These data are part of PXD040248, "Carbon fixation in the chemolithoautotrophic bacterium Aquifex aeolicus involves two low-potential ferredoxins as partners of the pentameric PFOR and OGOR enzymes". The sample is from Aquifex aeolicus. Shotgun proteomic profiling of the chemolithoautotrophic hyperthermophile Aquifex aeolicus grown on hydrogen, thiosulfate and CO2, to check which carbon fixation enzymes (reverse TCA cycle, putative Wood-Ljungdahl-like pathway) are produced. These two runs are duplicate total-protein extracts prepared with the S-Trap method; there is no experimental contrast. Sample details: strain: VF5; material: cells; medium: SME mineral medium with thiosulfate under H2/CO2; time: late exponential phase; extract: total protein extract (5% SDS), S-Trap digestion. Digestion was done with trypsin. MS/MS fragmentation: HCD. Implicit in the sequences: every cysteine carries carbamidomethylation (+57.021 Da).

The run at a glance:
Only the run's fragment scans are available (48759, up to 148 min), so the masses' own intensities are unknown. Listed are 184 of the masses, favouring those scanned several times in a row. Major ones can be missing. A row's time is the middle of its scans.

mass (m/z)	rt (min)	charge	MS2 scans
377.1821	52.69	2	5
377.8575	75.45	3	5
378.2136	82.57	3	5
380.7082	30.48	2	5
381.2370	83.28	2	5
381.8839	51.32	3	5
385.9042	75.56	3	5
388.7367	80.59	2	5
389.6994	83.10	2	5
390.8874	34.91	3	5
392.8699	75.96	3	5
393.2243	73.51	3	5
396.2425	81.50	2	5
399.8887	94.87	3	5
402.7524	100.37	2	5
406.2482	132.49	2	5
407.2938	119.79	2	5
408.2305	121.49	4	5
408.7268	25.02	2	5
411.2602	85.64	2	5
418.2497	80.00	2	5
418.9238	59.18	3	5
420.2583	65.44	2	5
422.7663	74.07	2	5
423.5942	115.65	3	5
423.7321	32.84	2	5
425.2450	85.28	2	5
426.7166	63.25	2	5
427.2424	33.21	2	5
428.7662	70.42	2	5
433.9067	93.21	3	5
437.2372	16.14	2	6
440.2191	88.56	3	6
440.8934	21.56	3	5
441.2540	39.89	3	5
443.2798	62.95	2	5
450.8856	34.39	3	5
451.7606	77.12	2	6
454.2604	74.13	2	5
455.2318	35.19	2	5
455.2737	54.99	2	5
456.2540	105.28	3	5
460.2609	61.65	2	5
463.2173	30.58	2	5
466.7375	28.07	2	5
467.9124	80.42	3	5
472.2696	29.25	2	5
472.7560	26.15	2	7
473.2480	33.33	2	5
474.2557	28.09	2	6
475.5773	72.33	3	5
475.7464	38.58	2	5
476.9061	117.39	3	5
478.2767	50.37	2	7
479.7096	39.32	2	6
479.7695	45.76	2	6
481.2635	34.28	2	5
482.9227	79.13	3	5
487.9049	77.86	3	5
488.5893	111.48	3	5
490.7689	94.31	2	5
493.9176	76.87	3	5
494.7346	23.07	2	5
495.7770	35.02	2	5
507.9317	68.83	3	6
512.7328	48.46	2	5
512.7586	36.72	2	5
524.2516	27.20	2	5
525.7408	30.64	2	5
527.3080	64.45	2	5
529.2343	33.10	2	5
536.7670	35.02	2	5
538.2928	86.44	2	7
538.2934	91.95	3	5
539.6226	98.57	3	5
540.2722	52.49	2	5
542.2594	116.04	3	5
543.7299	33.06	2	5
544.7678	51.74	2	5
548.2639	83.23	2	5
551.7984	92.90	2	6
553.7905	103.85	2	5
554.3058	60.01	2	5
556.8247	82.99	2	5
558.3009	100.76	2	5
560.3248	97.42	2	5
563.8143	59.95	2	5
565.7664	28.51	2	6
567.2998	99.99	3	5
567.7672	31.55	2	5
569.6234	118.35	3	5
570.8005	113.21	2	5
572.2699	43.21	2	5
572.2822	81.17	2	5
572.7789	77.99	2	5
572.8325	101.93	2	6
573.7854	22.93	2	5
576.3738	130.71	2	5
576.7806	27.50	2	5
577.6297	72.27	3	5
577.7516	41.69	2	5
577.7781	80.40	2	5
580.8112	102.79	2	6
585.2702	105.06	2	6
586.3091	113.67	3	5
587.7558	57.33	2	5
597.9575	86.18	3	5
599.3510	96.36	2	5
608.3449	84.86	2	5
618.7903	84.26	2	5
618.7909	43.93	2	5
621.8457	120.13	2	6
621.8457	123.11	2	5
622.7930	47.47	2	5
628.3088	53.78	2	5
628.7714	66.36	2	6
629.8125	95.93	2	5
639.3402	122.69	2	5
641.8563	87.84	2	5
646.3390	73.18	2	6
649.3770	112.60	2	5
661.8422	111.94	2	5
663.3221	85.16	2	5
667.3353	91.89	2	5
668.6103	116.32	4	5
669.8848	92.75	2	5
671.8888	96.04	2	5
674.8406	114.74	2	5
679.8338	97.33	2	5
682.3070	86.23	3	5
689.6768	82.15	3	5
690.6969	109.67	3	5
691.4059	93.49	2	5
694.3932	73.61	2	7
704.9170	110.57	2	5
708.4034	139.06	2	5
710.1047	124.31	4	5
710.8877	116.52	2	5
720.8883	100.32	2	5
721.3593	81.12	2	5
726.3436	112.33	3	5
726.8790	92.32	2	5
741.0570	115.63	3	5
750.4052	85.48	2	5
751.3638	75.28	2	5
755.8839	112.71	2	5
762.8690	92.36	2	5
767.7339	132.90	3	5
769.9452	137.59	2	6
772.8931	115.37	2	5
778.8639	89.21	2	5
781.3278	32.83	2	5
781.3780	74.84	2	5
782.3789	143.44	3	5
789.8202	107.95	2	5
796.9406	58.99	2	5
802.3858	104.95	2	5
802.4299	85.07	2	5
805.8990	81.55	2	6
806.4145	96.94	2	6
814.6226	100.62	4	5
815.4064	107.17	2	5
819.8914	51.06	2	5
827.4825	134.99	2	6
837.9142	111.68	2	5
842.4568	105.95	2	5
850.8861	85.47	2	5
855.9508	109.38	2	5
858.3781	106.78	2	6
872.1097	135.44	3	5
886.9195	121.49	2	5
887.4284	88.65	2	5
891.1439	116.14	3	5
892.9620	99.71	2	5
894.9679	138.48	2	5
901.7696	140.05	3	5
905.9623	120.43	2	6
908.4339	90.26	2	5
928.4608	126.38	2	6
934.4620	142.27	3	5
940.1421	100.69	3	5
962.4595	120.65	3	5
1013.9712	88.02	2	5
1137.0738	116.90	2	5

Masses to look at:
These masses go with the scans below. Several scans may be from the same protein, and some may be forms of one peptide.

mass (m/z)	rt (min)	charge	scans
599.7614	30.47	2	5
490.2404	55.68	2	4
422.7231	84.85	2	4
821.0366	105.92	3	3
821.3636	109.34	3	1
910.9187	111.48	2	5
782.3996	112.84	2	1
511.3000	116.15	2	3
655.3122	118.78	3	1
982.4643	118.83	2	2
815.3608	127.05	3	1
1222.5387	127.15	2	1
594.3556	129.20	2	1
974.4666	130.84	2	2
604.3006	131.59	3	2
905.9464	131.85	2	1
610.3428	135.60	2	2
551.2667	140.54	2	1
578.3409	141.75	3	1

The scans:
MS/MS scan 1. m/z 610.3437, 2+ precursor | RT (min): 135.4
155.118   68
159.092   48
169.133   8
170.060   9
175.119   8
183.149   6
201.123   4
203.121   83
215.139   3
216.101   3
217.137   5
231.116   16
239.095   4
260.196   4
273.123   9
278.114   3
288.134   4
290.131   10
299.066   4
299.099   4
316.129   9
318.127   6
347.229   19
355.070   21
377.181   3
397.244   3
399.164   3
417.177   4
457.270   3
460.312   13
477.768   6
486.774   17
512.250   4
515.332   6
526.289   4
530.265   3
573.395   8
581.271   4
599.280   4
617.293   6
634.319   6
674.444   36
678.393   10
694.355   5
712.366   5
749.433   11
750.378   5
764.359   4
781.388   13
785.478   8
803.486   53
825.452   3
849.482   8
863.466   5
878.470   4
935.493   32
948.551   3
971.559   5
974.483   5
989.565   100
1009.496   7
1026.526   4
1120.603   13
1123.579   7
Sequence: VMWETLLSIK [0.99]
From: Delta-aminolevulinic acid dehydratase (hemB, O67876)
Labelled peaks: Imm-W = 159.092 | int(LS) = 201.123 | a2 = 203.121 | int(TL) = 215.139 | b2 = 231.116 | y2 = 260.196 | int(WE-CO) = 288.134 | int(MW-CO) = 290.131 | int(WE) = 316.129 | int(MW) = 318.127 | y3 = 347.229 | int(WET-H2O) = 399.164 | int(WET) = 417.177 | y4 = 460.312 | y8-NH3²⁺ = 486.774 | y5 = 573.395 | y6 = 674.444 | y7-H2O = 785.478 | y7 = 803.486 | y8-H2O = 971.559 | y8 = 989.565 | y9 = 1120.603

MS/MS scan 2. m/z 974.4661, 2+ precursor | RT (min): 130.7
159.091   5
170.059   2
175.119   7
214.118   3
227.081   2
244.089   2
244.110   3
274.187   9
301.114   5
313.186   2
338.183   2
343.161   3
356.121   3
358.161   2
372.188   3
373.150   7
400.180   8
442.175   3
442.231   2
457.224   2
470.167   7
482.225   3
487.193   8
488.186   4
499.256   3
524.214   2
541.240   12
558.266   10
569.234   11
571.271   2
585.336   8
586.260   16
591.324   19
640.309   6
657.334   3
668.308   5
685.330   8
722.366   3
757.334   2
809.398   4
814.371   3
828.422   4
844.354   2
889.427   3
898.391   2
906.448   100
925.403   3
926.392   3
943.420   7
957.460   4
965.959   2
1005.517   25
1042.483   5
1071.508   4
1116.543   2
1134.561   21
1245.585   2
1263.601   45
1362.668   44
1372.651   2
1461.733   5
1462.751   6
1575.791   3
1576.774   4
Sequence: WGENVVEEVPSMPGVYR [0.99]
From: Delta-aminolevulinic acid dehydratase (hemB, O67876)
Labelled peaks: Imm-W = 159.091 | y1 = 175.119 | int(NV) = 214.118 | b2 = 244.110 | int(GEN) = 301.114 | int(NVV) = 313.186 | y2 = 338.183 | int(ENV) = 343.161 | int(VEE) = 358.161 | b3 = 373.150 | int(GENV) = 400.180 | int(ENVV) = 442.231 | b4-NH3 = 470.167 | b4 = 487.193 | a5 = 558.266 | b5-NH3 = 569.234 | b5 = 586.260 | y5 = 591.324 | a6 = 657.334 | b6-NH3 = 668.308 | b6 = 685.330 | y6 = 722.366 | y7 = 809.398 | b7 = 814.371 | y8-NH3 = 889.427 | y8 = 906.448 | b8-H2O = 925.403 | b8-NH3 = 926.392 | b8 = 943.420 | parent-NH3²⁺ = 965.959 | y9 = 1005.517 | b9 = 1042.483 | y10-H2O = 1116.543 | y10 = 1134.561 | y11-H2O = 1245.585 | y11 = 1263.601 | y12 = 1362.668 | y13 = 1461.733 | y14 = 1575.791

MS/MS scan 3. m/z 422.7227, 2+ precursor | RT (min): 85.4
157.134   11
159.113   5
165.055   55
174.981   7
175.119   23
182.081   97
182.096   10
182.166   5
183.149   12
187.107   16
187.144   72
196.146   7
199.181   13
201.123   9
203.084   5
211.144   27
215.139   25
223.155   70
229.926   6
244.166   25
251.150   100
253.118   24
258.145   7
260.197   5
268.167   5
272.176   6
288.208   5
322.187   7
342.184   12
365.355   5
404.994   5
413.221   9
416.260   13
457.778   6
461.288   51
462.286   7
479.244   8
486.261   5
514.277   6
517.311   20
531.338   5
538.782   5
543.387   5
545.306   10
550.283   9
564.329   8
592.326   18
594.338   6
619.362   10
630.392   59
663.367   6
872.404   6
Sequence: HIPIMAY [0.90]
From: Delta-aminolevulinic acid dehydratase (hemB, O67876)
Labelled peaks: y1 = 182.081 | a2 = 223.155 | b2 = 251.150 | y2 = 253.118 | int(PIM) = 342.184 | int(PIMA) = 413.221 | b4 = 461.288 | a5 = 564.329 | b5 = 592.326 | b6 = 663.367

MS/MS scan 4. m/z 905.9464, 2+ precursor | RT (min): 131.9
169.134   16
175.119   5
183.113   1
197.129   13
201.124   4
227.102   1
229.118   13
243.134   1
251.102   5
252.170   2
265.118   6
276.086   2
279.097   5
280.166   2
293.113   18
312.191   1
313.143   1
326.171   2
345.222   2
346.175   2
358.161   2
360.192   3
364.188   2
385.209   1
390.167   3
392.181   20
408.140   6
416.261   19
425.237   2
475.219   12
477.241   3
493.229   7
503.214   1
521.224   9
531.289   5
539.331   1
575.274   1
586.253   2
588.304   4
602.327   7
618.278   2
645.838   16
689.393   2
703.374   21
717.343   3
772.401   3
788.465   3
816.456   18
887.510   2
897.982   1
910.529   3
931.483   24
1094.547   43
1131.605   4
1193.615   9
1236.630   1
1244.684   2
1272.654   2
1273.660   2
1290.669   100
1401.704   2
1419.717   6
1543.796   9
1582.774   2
Sequence: LDYEPVYDITADAGIR [0.99]
From: Archease domain-containing protein (aq_2128, O67888)
Labelled peaks: int(PV-CO) = 169.134 | y1 = 175.119 | int(PV) = 197.129 | a2 = 201.124 | int(EP) = 227.102 | b2 = 229.118 | int(DY-CO) = 251.102 | int(YE-CO) = 265.118 | int(DY) = 279.097 | int(YE) = 293.113 | int(EPV) = 326.171 | y3 = 345.222 | int(PVY) = 360.192 | a3 = 364.188 | int(YEP) = 390.167 | b3 = 392.181 | int(DYE) = 408.140 | y4 = 416.261 | int(PVYD) = 475.219 | a4 = 493.229 | b4-H2O = 503.214 | b4 = 521.224 | y5 = 531.289 | y11-H2O²⁺ = 588.304 | y6 = 602.327 | b5 = 618.278 | y12²⁺ = 645.838 | y7 = 703.374 | b6 = 717.343 | y8 = 816.456 | y9 = 931.483 | y10 = 1094.547 | y11 = 1193.615 | y12-H2O = 1272.654 | y12-H2O iso1 = 1273.660 | y12 = 1290.669 | y13-H2O = 1401.704 | y13 = 1419.717 | y14 = 1582.774

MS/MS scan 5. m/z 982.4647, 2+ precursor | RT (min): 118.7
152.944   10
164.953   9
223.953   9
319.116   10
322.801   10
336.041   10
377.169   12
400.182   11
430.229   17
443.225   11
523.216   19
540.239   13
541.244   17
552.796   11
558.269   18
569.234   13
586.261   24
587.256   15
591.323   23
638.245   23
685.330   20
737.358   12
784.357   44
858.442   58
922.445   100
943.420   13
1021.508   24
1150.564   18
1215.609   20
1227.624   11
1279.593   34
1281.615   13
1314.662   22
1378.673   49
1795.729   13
Compared with scan 2, the neutral mass is about 16.00 Da heavier. Shared peaks include that scan's b5, b6, b8 and y5. Shifted by that mass: scan 2's y8 to 922.445, y9 to 1021.508, y10 to 1150.564, y11 to 1279.593, y12 to 1378.673.
Sequence: WGENVVEEVPSM[Oxidation]PGVYR [0.90]
From: Delta-aminolevulinic acid dehydratase (hemB, O67876)
Labelled peaks: int(GENV) = 400.182 | a5 = 558.269 | b5-NH3 = 569.234 | b5 = 586.261 | y5 = 591.323 | b6 = 685.330 | y8-CH4SO = 858.442 | y8 = 922.445 | b8 = 943.420 | y9 = 1021.508 | y10 = 1150.564 | y11 = 1279.593 | y12-CH4SO = 1314.662 | y12 = 1378.673

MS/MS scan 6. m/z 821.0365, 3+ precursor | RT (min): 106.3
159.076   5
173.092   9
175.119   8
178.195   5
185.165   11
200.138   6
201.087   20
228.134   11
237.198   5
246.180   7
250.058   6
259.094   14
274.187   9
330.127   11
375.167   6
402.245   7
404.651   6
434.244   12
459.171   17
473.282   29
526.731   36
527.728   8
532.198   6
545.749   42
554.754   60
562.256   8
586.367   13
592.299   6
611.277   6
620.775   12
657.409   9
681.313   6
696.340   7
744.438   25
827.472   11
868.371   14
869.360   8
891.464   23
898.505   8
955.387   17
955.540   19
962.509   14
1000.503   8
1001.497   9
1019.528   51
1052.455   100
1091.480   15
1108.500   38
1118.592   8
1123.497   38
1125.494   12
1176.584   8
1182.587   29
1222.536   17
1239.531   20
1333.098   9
Sequence: QVVSHAENGADMVAPSGMMDGMVK [0.90]
From: Delta-aminolevulinic acid dehydratase (hemB, O67876)
Labelled peaks: a2 = 200.138 | b2 = 228.134 | y2 = 246.180 | y4 = 434.244 | y10²⁺ = 526.731 | b11-H2O²⁺ = 545.749 | b11²⁺ = 554.754 | y11²⁺ = 562.256 | b12-H2O²⁺ = 611.277 | y8 = 868.371 | y9 = 955.387 | y10 = 1052.455 | b11-NH3 = 1091.480 | b11 = 1108.500 | y11 = 1123.497 | b12 = 1239.531
Likely interfering peptide: AEEEYGAM[Oxidation]SAIAGAVR, charge 2, m/z 820.88; its peaks: y1 = 175.119 | b2 = 201.087 | y2 = 274.187 | b3 = 330.127 | y4 = 402.245 | b4 = 459.171 | y5 = 473.282 | y6 = 586.367 | y8 = 744.438 | y9 = 891.464 | y10 = 962.509 | y11 = 1019.528 | y12 = 1182.587

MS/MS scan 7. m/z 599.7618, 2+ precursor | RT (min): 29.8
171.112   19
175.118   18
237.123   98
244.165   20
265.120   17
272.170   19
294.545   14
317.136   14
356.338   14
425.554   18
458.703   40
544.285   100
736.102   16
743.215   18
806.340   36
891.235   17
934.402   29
Sequence: TYQM[Oxidation]DPANSR [0.90]
From: Delta-aminolevulinic acid dehydratase (hemB, O67876)
Labelled peaks: y1 = 175.118 | a2 = 237.123 | b2 = 265.120 | y8-H2O²⁺ = 458.703 | y5 = 544.285 | y7 = 806.340 | y8 = 934.402

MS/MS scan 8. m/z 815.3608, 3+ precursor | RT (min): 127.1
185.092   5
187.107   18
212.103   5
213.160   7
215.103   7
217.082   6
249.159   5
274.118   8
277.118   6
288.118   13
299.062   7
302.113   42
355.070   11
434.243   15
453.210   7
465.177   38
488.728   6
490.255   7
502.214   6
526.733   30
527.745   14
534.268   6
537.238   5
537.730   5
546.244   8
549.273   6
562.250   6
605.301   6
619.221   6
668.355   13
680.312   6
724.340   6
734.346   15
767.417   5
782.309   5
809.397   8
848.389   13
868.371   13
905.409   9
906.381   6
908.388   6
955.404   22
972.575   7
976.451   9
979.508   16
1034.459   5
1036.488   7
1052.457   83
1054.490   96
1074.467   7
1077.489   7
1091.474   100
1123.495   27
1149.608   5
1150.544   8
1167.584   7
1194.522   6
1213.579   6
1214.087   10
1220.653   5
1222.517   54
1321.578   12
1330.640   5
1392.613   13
Compared with scan 6, the neutral mass is about 17.03 Da lighter. Recurring here: scan 6's y4, y8, y9, y10, y10²⁺, y11 and y11²⁺. Moved by the same mass, divided by the ion's charge: that scan's b11 to 1091.474, b11²⁺ to 546.244, b12 to 1222.517.
Sequence: [Gln->pyro-Glu]-QVVSHAENGADMVAPSGMMDGMVK [0.99]
From: Delta-aminolevulinic acid dehydratase (hemB, O67876)
Labelled peaks: int(PS) = 185.092 | int(VS) = 187.107 | y4 = 434.243 | b9²⁺ = 453.210 | b10²⁺ = 488.728 | y10²⁺ = 526.733 | b5 = 534.268 | b11-H2O²⁺ = 537.238 | b11-NH3²⁺ = 537.730 | b11²⁺ = 546.244 | y5 = 549.273 | y11²⁺ = 562.250 | b6 = 605.301 | int(PSGMMD) = 619.221 | y6 = 680.312 | b7 = 734.346 | b8 = 848.389 | y8 = 868.371 | b9 = 905.409 | y9 = 955.404 | b10 = 976.451 | y10 = 1052.457 | b11 = 1091.474 | y11 = 1123.495 | a12 = 1194.522 | b12 = 1222.517 | b13 = 1321.578 | b14 = 1392.613

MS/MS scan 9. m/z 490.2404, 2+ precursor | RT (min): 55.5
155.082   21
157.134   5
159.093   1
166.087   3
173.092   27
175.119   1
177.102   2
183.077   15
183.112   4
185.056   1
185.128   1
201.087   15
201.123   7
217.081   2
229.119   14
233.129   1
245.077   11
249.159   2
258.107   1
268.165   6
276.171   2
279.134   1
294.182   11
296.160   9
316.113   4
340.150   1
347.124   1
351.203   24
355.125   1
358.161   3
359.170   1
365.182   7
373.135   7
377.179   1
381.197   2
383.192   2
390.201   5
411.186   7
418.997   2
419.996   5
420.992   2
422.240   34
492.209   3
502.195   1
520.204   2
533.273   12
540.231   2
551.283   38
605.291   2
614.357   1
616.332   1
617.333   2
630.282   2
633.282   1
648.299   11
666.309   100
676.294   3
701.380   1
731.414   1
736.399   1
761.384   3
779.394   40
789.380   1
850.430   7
Sequence: EALDEAGFK [0.99]
From: Delta-aminolevulinic acid dehydratase (hemB, O67876)
Labelled peaks: int(AL-CO) = 157.134 | a2 = 173.092 | b2-H2O = 183.077 | int(AL) = 185.128 | b2 = 201.087 | int(LD-CO) = 201.123 | int(DE-CO) = 217.081 | int(LD) = 229.119 | int(DE) = 245.077 | int(EAG) = 258.107 | y2-H2O = 276.171 | y2 = 294.182 | b3-H2O = 296.160 | int(DEA) = 316.113 | int(LDE-H2O) = 340.150 | y3 = 351.203 | int(LDE) = 358.161 | int(DEAG) = 373.135 | y7-H2O²⁺ = 381.197 | y7²⁺ = 390.201 | b4-H2O = 411.186 | y4 = 422.240 | y5-H2O = 533.273 | b5-H2O = 540.231 | y5 = 551.283 | y6-H2O = 648.299 | y6 = 666.309 | y7-H2O = 761.384 | y7 = 779.394 | y8 = 850.430

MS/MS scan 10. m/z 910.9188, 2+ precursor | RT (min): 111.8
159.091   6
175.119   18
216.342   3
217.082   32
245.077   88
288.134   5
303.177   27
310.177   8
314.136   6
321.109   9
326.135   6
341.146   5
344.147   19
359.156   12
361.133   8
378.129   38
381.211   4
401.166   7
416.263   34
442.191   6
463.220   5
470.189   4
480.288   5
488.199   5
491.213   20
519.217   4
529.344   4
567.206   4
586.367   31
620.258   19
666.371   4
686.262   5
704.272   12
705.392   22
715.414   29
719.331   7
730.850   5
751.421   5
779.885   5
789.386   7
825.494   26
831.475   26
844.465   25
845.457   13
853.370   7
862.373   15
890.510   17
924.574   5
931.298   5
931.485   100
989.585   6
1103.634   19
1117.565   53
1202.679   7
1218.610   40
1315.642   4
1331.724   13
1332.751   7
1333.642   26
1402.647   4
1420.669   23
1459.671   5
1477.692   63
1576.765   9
Sequence: DEVGSDTWSEEGIIQR [0.99]
From: Delta-aminolevulinic acid dehydratase (hemB, O67876)
Labelled peaks: Imm-W = 159.091 | y1 = 175.119 | a2 = 217.082 | b2 = 245.077 | int(TW) = 288.134 | y2 = 303.177 | b3-H2O = 326.135 | b3 = 344.147 | int(VGSD) = 359.156 | int(GSDT) = 361.133 | b4 = 401.166 | y3 = 416.263 | b5-H2O = 470.189 | b5 = 488.199 | y4 = 529.344 | y5 = 586.367 | b7-H2O = 686.262 | b7 = 704.272 | y6 = 715.414 | y14-H2O²⁺ = 779.885 | y8 = 931.485 | y9 = 1117.565 | y10 = 1218.610 | y11 = 1333.642 | y12 = 1420.669 | y13-H2O = 1459.671 | y13 = 1477.692 | y14 = 1576.765

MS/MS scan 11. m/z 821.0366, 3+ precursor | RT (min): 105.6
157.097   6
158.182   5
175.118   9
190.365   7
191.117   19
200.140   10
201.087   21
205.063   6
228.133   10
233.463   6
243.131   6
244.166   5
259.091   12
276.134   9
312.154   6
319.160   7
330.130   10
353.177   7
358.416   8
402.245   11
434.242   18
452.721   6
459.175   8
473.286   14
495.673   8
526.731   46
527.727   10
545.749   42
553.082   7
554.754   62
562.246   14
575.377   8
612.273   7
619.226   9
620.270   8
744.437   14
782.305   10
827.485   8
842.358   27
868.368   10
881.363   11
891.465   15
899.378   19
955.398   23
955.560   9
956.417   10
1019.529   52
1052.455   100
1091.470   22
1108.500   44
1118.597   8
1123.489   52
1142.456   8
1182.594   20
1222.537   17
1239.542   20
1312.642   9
The same precursor as scan 6. Recurring here: that scan's b12, y4, y8, y9, y10, y10²⁺, y11 and y11²⁺.
Sequence: QVVSHAENGADMVAPSGMMDGMVK [0.90]
From: Delta-aminolevulinic acid dehydratase (hemB, O67876)
Labelled peaks: a2 = 200.140 | int(AE) = 201.087 | b2 = 228.133 | y4 = 434.242 | b9-H2O²⁺ = 452.721 | y10²⁺ = 526.731 | b11-H2O²⁺ = 545.749 | b11²⁺ = 554.754 | y11²⁺ = 562.246 | b12²⁺ = 620.270 | y8 = 868.368 | y9 = 955.398 | y10 = 1052.455 | b11-NH3 = 1091.470 | b11 = 1108.500 | y11 = 1123.489 | b12 = 1239.542

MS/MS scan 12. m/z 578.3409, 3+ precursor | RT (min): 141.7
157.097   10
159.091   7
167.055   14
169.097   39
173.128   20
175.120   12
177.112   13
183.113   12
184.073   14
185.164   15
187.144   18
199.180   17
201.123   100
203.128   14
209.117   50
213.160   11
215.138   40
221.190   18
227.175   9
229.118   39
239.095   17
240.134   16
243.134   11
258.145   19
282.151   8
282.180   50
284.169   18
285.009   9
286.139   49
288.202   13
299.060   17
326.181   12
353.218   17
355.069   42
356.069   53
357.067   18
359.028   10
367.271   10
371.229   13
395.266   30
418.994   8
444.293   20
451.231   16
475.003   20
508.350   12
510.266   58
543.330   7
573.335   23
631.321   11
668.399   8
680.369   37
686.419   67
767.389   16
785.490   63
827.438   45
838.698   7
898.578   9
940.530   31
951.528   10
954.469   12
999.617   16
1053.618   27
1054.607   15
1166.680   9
Sequence: DLGIPAIILFGIPEHK [0.99]
From: Delta-aminolevulinic acid dehydratase (hemB, O67876)
Labelled peaks: a2 = 201.123 | b2 = 229.118 | a3 = 258.145 | int(IPA) = 282.180 | y2 = 284.169 | b3 = 286.139 | int(IPAI) = 395.266 | int(PAIIL) = 508.350 | y4 = 510.266 | y6 = 680.369 | y7 = 827.438 | y8 = 940.530 | b10 = 1053.618 | y10 = 1166.680
Likely interfering peptide: GVTLVIEGVLR, charge 2, m/z 578.36; its peaks: b2 = 157.097 | y1 = 175.120 | y2 = 288.202 | b4 = 371.229 | y4 = 444.293 | y5 = 573.335 | y6 = 686.419 | y7 = 785.490 | y9 = 999.617

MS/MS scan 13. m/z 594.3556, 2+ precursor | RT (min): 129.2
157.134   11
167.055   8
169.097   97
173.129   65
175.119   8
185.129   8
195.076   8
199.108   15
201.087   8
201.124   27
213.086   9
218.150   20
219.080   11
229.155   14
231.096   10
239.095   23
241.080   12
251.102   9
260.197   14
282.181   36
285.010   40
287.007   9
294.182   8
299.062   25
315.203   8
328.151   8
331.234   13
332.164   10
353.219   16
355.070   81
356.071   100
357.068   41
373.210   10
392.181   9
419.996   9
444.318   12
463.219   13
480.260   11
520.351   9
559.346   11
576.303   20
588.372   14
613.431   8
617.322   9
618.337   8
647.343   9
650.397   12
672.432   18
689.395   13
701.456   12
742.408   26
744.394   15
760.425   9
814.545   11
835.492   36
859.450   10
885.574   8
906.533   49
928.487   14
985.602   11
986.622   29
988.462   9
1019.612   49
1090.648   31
Sequence: PALAYLDIIAK [0.99]
From: Delta-aminolevulinic acid dehydratase (hemB, O67876)
Labelled peaks: b2 = 169.097 | y2-NH3 = 201.124 | y2 = 218.150 | b3 = 282.181 | y3 = 331.234 | b4 = 353.219 | int(YLD) = 392.181 | y4 = 444.318 | int(AYLD) = 463.219 | y5 = 559.346 | y6 = 672.432 | b7 = 744.394 | y7 = 835.492 | y8 = 906.533 | y9 = 1019.612 | y10 = 1090.648

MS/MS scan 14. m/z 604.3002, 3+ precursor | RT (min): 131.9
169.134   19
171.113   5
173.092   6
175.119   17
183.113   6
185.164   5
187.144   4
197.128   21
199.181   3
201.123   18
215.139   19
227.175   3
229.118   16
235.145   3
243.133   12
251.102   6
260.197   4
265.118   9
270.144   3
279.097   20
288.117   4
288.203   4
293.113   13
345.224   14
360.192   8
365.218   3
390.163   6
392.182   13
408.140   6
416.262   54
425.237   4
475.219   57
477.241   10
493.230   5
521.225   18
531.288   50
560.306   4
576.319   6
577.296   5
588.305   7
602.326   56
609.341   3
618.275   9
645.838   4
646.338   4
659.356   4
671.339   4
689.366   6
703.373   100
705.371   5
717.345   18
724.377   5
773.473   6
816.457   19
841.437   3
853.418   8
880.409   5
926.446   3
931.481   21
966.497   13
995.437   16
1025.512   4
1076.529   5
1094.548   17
The same neutral mass as scan 4, at another charge and at about the same time. The peaks in common include that scan's y4, y5, y6, y7, y8, y9, y10 and y12²⁺.
Sequence: LDYEPVYDITADAGIR [0.99]
From: Archease domain-containing protein (aq_2128, O67888)
Labelled peaks: int(PV-CO) = 169.134 | int(GI) = 171.113 | int(TA) = 173.092 | y1 = 175.119 | int(IT-CO) = 187.144 | int(PV) = 197.128 | a2 = 201.123 | int(IT) = 215.139 | b2 = 229.118 | int(DY-CO) = 251.102 | int(YE-CO) = 265.118 | int(DY) = 279.097 | int(TAD) = 288.117 | y2 = 288.203 | int(YE) = 293.113 | y3 = 345.224 | int(PVY) = 360.192 | int(YEP) = 390.163 | b3 = 392.182 | int(DYE) = 408.140 | y4 = 416.262 | int(PVYD) = 475.219 | a4 = 493.230 | b4 = 521.225 | y5 = 531.288 | y11-H2O²⁺ = 588.305 | y6 = 602.326 | b5 = 618.275 | y12²⁺ = 645.838 | y12²⁺ iso1 = 646.338 | y7 = 703.373 | b6 = 717.345 | y8 = 816.457 | b7 = 880.409 | y9 = 931.481 | b8 = 995.437 | y10-H2O = 1076.529 | y10 = 1094.548
Likely interfering peptide: IEIEDLMFAK, charge 2, m/z 604.82; its peaks: b2 = 243.133 | y3 = 365.218 | y5 = 609.341 | y7 = 853.418 | y8 = 966.497

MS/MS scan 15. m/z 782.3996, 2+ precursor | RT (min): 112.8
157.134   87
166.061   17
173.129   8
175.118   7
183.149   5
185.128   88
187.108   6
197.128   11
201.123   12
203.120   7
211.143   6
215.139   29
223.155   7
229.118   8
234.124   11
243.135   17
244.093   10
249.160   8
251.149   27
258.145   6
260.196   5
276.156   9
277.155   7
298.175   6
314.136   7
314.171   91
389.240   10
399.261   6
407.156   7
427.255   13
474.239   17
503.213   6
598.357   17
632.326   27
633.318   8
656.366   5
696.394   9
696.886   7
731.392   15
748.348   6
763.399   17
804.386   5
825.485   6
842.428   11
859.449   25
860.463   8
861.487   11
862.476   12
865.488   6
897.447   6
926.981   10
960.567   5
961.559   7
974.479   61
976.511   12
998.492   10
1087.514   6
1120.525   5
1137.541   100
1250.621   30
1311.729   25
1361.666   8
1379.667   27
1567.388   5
Sequence: AIEIYDQVNELEK [0.99]
From: Flagellar protein FliS (fliS, O67806)
Labelled peaks: a2 = 157.134 | b2 = 185.128 | int(IE-CO) = 215.139 | int(IE) = 243.135 | int(DQ) = 244.093 | int(IY-CO) = 249.160 | y2-H2O = 258.145 | y2 = 276.156 | int(IY) = 277.155 | b3 = 314.171 | y3 = 389.240 | a4 = 399.261 | int(YDQ) = 407.156 | b4 = 427.255 | y5 = 632.326 | y6 = 731.392 | y7-NH3 = 842.428 | y7 = 859.449 | y8 = 974.479 | y9-NH3 = 1120.525 | y9 = 1137.541 | y10 = 1250.621 | y11-H2O = 1361.666 | y11 = 1379.667

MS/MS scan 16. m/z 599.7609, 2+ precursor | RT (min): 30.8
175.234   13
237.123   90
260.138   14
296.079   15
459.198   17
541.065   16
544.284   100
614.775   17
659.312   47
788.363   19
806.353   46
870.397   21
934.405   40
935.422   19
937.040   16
The same precursor as scan 7. Shared peaks include scan 7's y5, y7 and y8.
Sequence: TYQM[Oxidation]DPANSR [0.90]
From: Delta-aminolevulinic acid dehydratase (hemB, O67876)
Labelled peaks: a2 = 237.123 | y8-NH3²⁺ = 459.198 | y5 = 544.284 | y6 = 659.312 | y7 = 806.353 | y8 = 934.405

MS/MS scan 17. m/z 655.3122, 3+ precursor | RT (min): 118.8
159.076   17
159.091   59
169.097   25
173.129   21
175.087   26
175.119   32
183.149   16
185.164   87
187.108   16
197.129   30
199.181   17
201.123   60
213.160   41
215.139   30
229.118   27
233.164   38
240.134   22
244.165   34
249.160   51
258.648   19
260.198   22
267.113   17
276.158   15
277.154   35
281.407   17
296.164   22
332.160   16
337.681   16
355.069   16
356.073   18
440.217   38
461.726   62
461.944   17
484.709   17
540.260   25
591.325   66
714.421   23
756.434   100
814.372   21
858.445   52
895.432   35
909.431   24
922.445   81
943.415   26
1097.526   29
The same neutral mass as scan 5, in a different charge state and at about the same time. The peaks in common include scan 5's b8, y5 and y8.
Sequence: WGENVVEEVPSM[Oxidation]PGVYR [0.90]
From: Delta-aminolevulinic acid dehydratase (hemB, O67876)
Labelled peaks: Imm-W = 159.091 | y1 = 175.119 | y5²⁺ = 296.164 | y8²⁺ = 461.726 | y5 = 591.325 | b7 = 814.372 | y8-CH4SO = 858.445 | y8 = 922.445 | b8 = 943.415

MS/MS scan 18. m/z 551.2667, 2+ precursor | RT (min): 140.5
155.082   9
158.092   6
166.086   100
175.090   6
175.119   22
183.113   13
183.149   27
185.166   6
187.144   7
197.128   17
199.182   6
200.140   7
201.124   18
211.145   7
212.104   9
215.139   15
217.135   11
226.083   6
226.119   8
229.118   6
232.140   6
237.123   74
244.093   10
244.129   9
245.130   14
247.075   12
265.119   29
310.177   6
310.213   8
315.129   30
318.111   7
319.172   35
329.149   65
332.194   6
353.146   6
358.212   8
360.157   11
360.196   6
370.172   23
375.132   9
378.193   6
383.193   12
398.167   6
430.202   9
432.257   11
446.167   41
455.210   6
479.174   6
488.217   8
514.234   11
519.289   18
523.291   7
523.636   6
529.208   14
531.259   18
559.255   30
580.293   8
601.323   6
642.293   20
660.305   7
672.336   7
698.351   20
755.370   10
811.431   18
Sequence: AGADMIITYF [0.99]
From: Delta-aminolevulinic acid dehydratase (hemB, O67876)
Labelled peaks: y1 = 166.086 | int(GAD) = 244.093 | b4 = 315.129 | int(ADM) = 318.111 | y2 = 329.149 | int(DMI) = 360.157 | int(GADM) = 375.132 | y3 = 430.202 | b5 = 446.167 | a6 = 531.259 | b6 = 559.255 | b7 = 672.336 | b8-H2O = 755.370

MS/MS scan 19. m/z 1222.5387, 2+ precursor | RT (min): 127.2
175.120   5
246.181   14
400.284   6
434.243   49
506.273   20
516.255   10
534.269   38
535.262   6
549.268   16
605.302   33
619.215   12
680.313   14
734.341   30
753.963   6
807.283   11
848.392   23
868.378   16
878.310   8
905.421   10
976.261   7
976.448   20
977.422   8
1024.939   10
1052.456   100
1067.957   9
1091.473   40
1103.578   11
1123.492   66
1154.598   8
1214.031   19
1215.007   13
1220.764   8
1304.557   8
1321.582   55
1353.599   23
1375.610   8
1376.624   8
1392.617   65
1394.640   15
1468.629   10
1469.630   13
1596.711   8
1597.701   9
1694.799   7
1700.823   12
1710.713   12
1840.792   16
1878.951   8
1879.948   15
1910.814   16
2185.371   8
Same neutral mass as scan 8, at another charge and at about the same time. The peaks in common include that scan's b13, b14, y4, y5, y6, y8, y10 and y11.
Sequence: [Gln->pyro-Glu]-QVVSHAENGADMVAPSGMMDGMVK [0.99]
From: Delta-aminolevulinic acid dehydratase (hemB, O67876)
Labelled peaks: y2 = 246.181 | y4 = 434.243 | a5 = 506.273 | b5-H2O = 516.255 | b5 = 534.269 | y5 = 549.268 | b6 = 605.302 | y6 = 680.313 | b7 = 734.341 | b8 = 848.392 | y8 = 868.378 | b9 = 905.421 | b10 = 976.448 | y10 = 1052.456 | y21²⁺ = 1067.957 | b11 = 1091.473 | y11 = 1123.492 | parent-NH3²⁺ = 1214.031 | b13-NH3 = 1304.557 | b13 = 1321.582 | y13 = 1353.599 | b14-NH3 = 1375.610 | b14-NH3 iso1 = 1376.624 | b14 = 1392.617 | y14 = 1468.629 | y14 iso1 = 1469.630 | y17 = 1710.713 | y19 = 1910.814

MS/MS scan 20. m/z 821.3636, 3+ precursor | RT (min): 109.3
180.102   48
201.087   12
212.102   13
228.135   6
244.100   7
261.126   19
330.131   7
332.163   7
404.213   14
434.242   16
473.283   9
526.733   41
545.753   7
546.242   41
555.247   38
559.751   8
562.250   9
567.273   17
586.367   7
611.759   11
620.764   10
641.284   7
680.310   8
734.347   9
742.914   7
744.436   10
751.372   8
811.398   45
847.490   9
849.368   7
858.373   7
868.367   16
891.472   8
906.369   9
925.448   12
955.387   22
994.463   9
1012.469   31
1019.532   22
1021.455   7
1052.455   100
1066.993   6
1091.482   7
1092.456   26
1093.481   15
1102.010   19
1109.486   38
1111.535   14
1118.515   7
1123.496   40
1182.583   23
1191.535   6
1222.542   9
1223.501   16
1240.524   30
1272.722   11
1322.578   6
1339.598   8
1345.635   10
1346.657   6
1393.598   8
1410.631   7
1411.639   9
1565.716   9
Relative to scan 11, this peptide measures about 0.98 Da heavier. Recurring here: that scan's b2, y4, y8, y10, y10²⁺, y11 and y11²⁺. Shifted by that mass, divided by the ion's charge: that scan's b11 to 1109.486, b11²⁺ to 555.247, b12 to 1240.524, b12²⁺ to 620.764.
Sequence: QVVSHAEN[Deamidated]GADMVAPSGMMDGMVK [0.85]
From: Delta-aminolevulinic acid dehydratase (hemB, O67876)
Labelled peaks: int(AE) = 201.087 | b2 = 228.135 | y4 = 434.242 | y10²⁺ = 526.733 | b11-H2O²⁺ = 546.242 | b11²⁺ = 555.247 | y11²⁺ = 562.250 | b12-H2O²⁺ = 611.759 | b12²⁺ = 620.764 | y6 = 680.310 | b7-NH3 = 734.347 | b7 = 751.372 | b8-NH3 = 849.368 | y8 = 868.367 | b10 = 994.463 | y10 = 1052.455 | b11-H2O = 1091.482 | b11-NH3 = 1092.456 | b11 = 1109.486 | y11 = 1123.496 | b12-NH3 = 1223.501 | b12 = 1240.524 | b13-NH3 = 1322.578 | b13 = 1339.598 | b14-NH3 = 1393.598 | b14 = 1410.631 | b14 iso1 = 1411.639

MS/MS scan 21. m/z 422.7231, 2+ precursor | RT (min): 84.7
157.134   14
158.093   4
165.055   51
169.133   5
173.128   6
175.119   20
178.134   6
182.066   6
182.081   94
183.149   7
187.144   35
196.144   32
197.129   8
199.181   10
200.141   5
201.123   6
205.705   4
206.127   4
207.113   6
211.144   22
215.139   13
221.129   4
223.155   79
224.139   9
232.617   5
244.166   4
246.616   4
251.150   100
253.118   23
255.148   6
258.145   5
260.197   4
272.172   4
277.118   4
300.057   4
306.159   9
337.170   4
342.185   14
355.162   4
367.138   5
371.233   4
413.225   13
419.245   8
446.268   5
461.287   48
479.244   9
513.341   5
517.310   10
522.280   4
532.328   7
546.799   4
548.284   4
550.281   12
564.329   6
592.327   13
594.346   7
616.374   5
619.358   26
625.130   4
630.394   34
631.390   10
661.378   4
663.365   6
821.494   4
The same precursor as scan 3. Shared peaks include that scan's b2, b4, b5, b6, y1 and y2.
Sequence: HIPIMAY [0.85]
From: Delta-aminolevulinic acid dehydratase (hemB, O67876)
Labelled peaks: y1 = 182.081 | int(IP-CO) = 183.149 | int(IP) = 211.144 | a2 = 223.155 | b2 = 251.150 | y2 = 253.118 | int(PIM) = 342.185 | int(PIMA) = 413.225 | b4 = 461.287 | a5 = 564.329 | b5 = 592.327 | b6 = 663.365

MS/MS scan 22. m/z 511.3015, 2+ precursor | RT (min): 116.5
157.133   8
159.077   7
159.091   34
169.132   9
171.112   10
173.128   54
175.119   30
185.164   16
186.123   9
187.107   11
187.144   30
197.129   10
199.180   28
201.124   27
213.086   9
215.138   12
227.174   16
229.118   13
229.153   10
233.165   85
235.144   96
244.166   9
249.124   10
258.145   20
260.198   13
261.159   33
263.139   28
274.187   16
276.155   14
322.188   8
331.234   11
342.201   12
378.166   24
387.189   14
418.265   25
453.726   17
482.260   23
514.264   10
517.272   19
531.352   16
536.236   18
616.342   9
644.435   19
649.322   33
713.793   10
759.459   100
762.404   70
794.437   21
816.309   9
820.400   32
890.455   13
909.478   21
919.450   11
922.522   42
Sequence: VYDIISALK [0.99]
From: Flagellar protein FliS (fliS, O67806)
Labelled peaks: y4-NH3²⁺ = 201.124 | a2 = 235.144 | y2 = 260.198 | b2 = 263.139 | y3 = 331.234 | int(DII) = 342.201 | b3 = 378.166 | y4 = 418.265 | y5 = 531.352 | y6 = 644.435 | y7 = 759.459 | b7 = 762.404 | y8 = 922.522

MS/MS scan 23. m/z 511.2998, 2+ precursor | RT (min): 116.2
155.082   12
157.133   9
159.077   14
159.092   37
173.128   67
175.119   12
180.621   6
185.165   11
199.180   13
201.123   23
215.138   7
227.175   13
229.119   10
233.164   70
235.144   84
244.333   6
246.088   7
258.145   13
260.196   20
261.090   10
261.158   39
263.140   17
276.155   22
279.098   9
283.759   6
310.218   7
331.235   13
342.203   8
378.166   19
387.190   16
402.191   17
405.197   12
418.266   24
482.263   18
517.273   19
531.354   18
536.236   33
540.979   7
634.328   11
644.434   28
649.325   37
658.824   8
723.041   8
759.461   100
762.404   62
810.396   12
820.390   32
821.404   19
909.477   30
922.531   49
Same precursor as scan 22 and at about the same time. Shared peaks include scan 22's b7, y2, y3, y4, y5, y6, y7 and y8.
Sequence: VYDIISALK [0.99]
From: Flagellar protein FliS (fliS, O67806)
Labelled peaks: y4-NH3²⁺ = 201.123 | a2 = 235.144 | y2 = 260.196 | b2 = 263.140 | y3 = 331.235 | int(DII) = 342.203 | b3 = 378.166 | y4 = 418.266 | y5 = 531.354 | y6 = 644.434 | y7 = 759.461 | b7 = 762.404 | y8 = 922.531

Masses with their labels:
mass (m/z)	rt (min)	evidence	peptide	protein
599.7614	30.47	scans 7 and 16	TYQM[Oxidation]DPANSR	hemB
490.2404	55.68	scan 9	EALDEAGFK	hemB
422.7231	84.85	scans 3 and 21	HIPIMAY	hemB
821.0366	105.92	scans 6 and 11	QVVSHAENGADMVAPSGMMDGMVK	hemB
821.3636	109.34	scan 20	QVVSHAEN[Deamidated]GADMVAPSGMMDGMVK	hemB
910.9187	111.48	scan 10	DEVGSDTWSEEGIIQR	hemB
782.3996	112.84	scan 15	AIEIYDQVNELEK	fliS
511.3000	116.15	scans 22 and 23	VYDIISALK	fliS
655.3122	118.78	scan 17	WGENVVEEVPSM[Oxidation]PGVYR	hemB
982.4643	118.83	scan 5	WGENVVEEVPSM[Oxidation]PGVYR	hemB
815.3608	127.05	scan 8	[Gln->pyro-Glu]-QVVSHAENGADMVAPSGMMDGMVK	hemB
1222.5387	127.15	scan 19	[Gln->pyro-Glu]-QVVSHAENGADMVAPSGMMDGMVK	hemB
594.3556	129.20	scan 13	PALAYLDIIAK	hemB
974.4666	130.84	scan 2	WGENVVEEVPSMPGVYR	hemB
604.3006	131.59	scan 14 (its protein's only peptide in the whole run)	LDYEPVYDITADAGIR	Archease domain-containing protein (O67888) (rests on one peptide)
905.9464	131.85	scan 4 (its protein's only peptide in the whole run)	LDYEPVYDITADAGIR	Archease domain-containing protein (O67888) (rests on one peptide)
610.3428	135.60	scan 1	VMWETLLSIK	hemB
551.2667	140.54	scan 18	AGADMIITYF	hemB
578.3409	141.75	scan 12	DLGIPAIILFGIPEHK	hemB

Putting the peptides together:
- Scans 1, 2, 3, 5, 6, 7, 8, 9, 10, 11, 12, 13, 16, 17, 18, 19, 20 and 21: 10 peptides of Delta-aminolevulinic acid dehydratase (hemB, O67876). These scans cover residues 42-58, 73-104, 153-176, 180-195, 222-231, 252-262, 297-306 and 308-317 of its 330 residues.
- Scans 15, 22 and 23: 2 peptides of Flagellar protein FliS (fliS, O67806). These scans cover residues 36-48 and 59-67 of its 124 residues.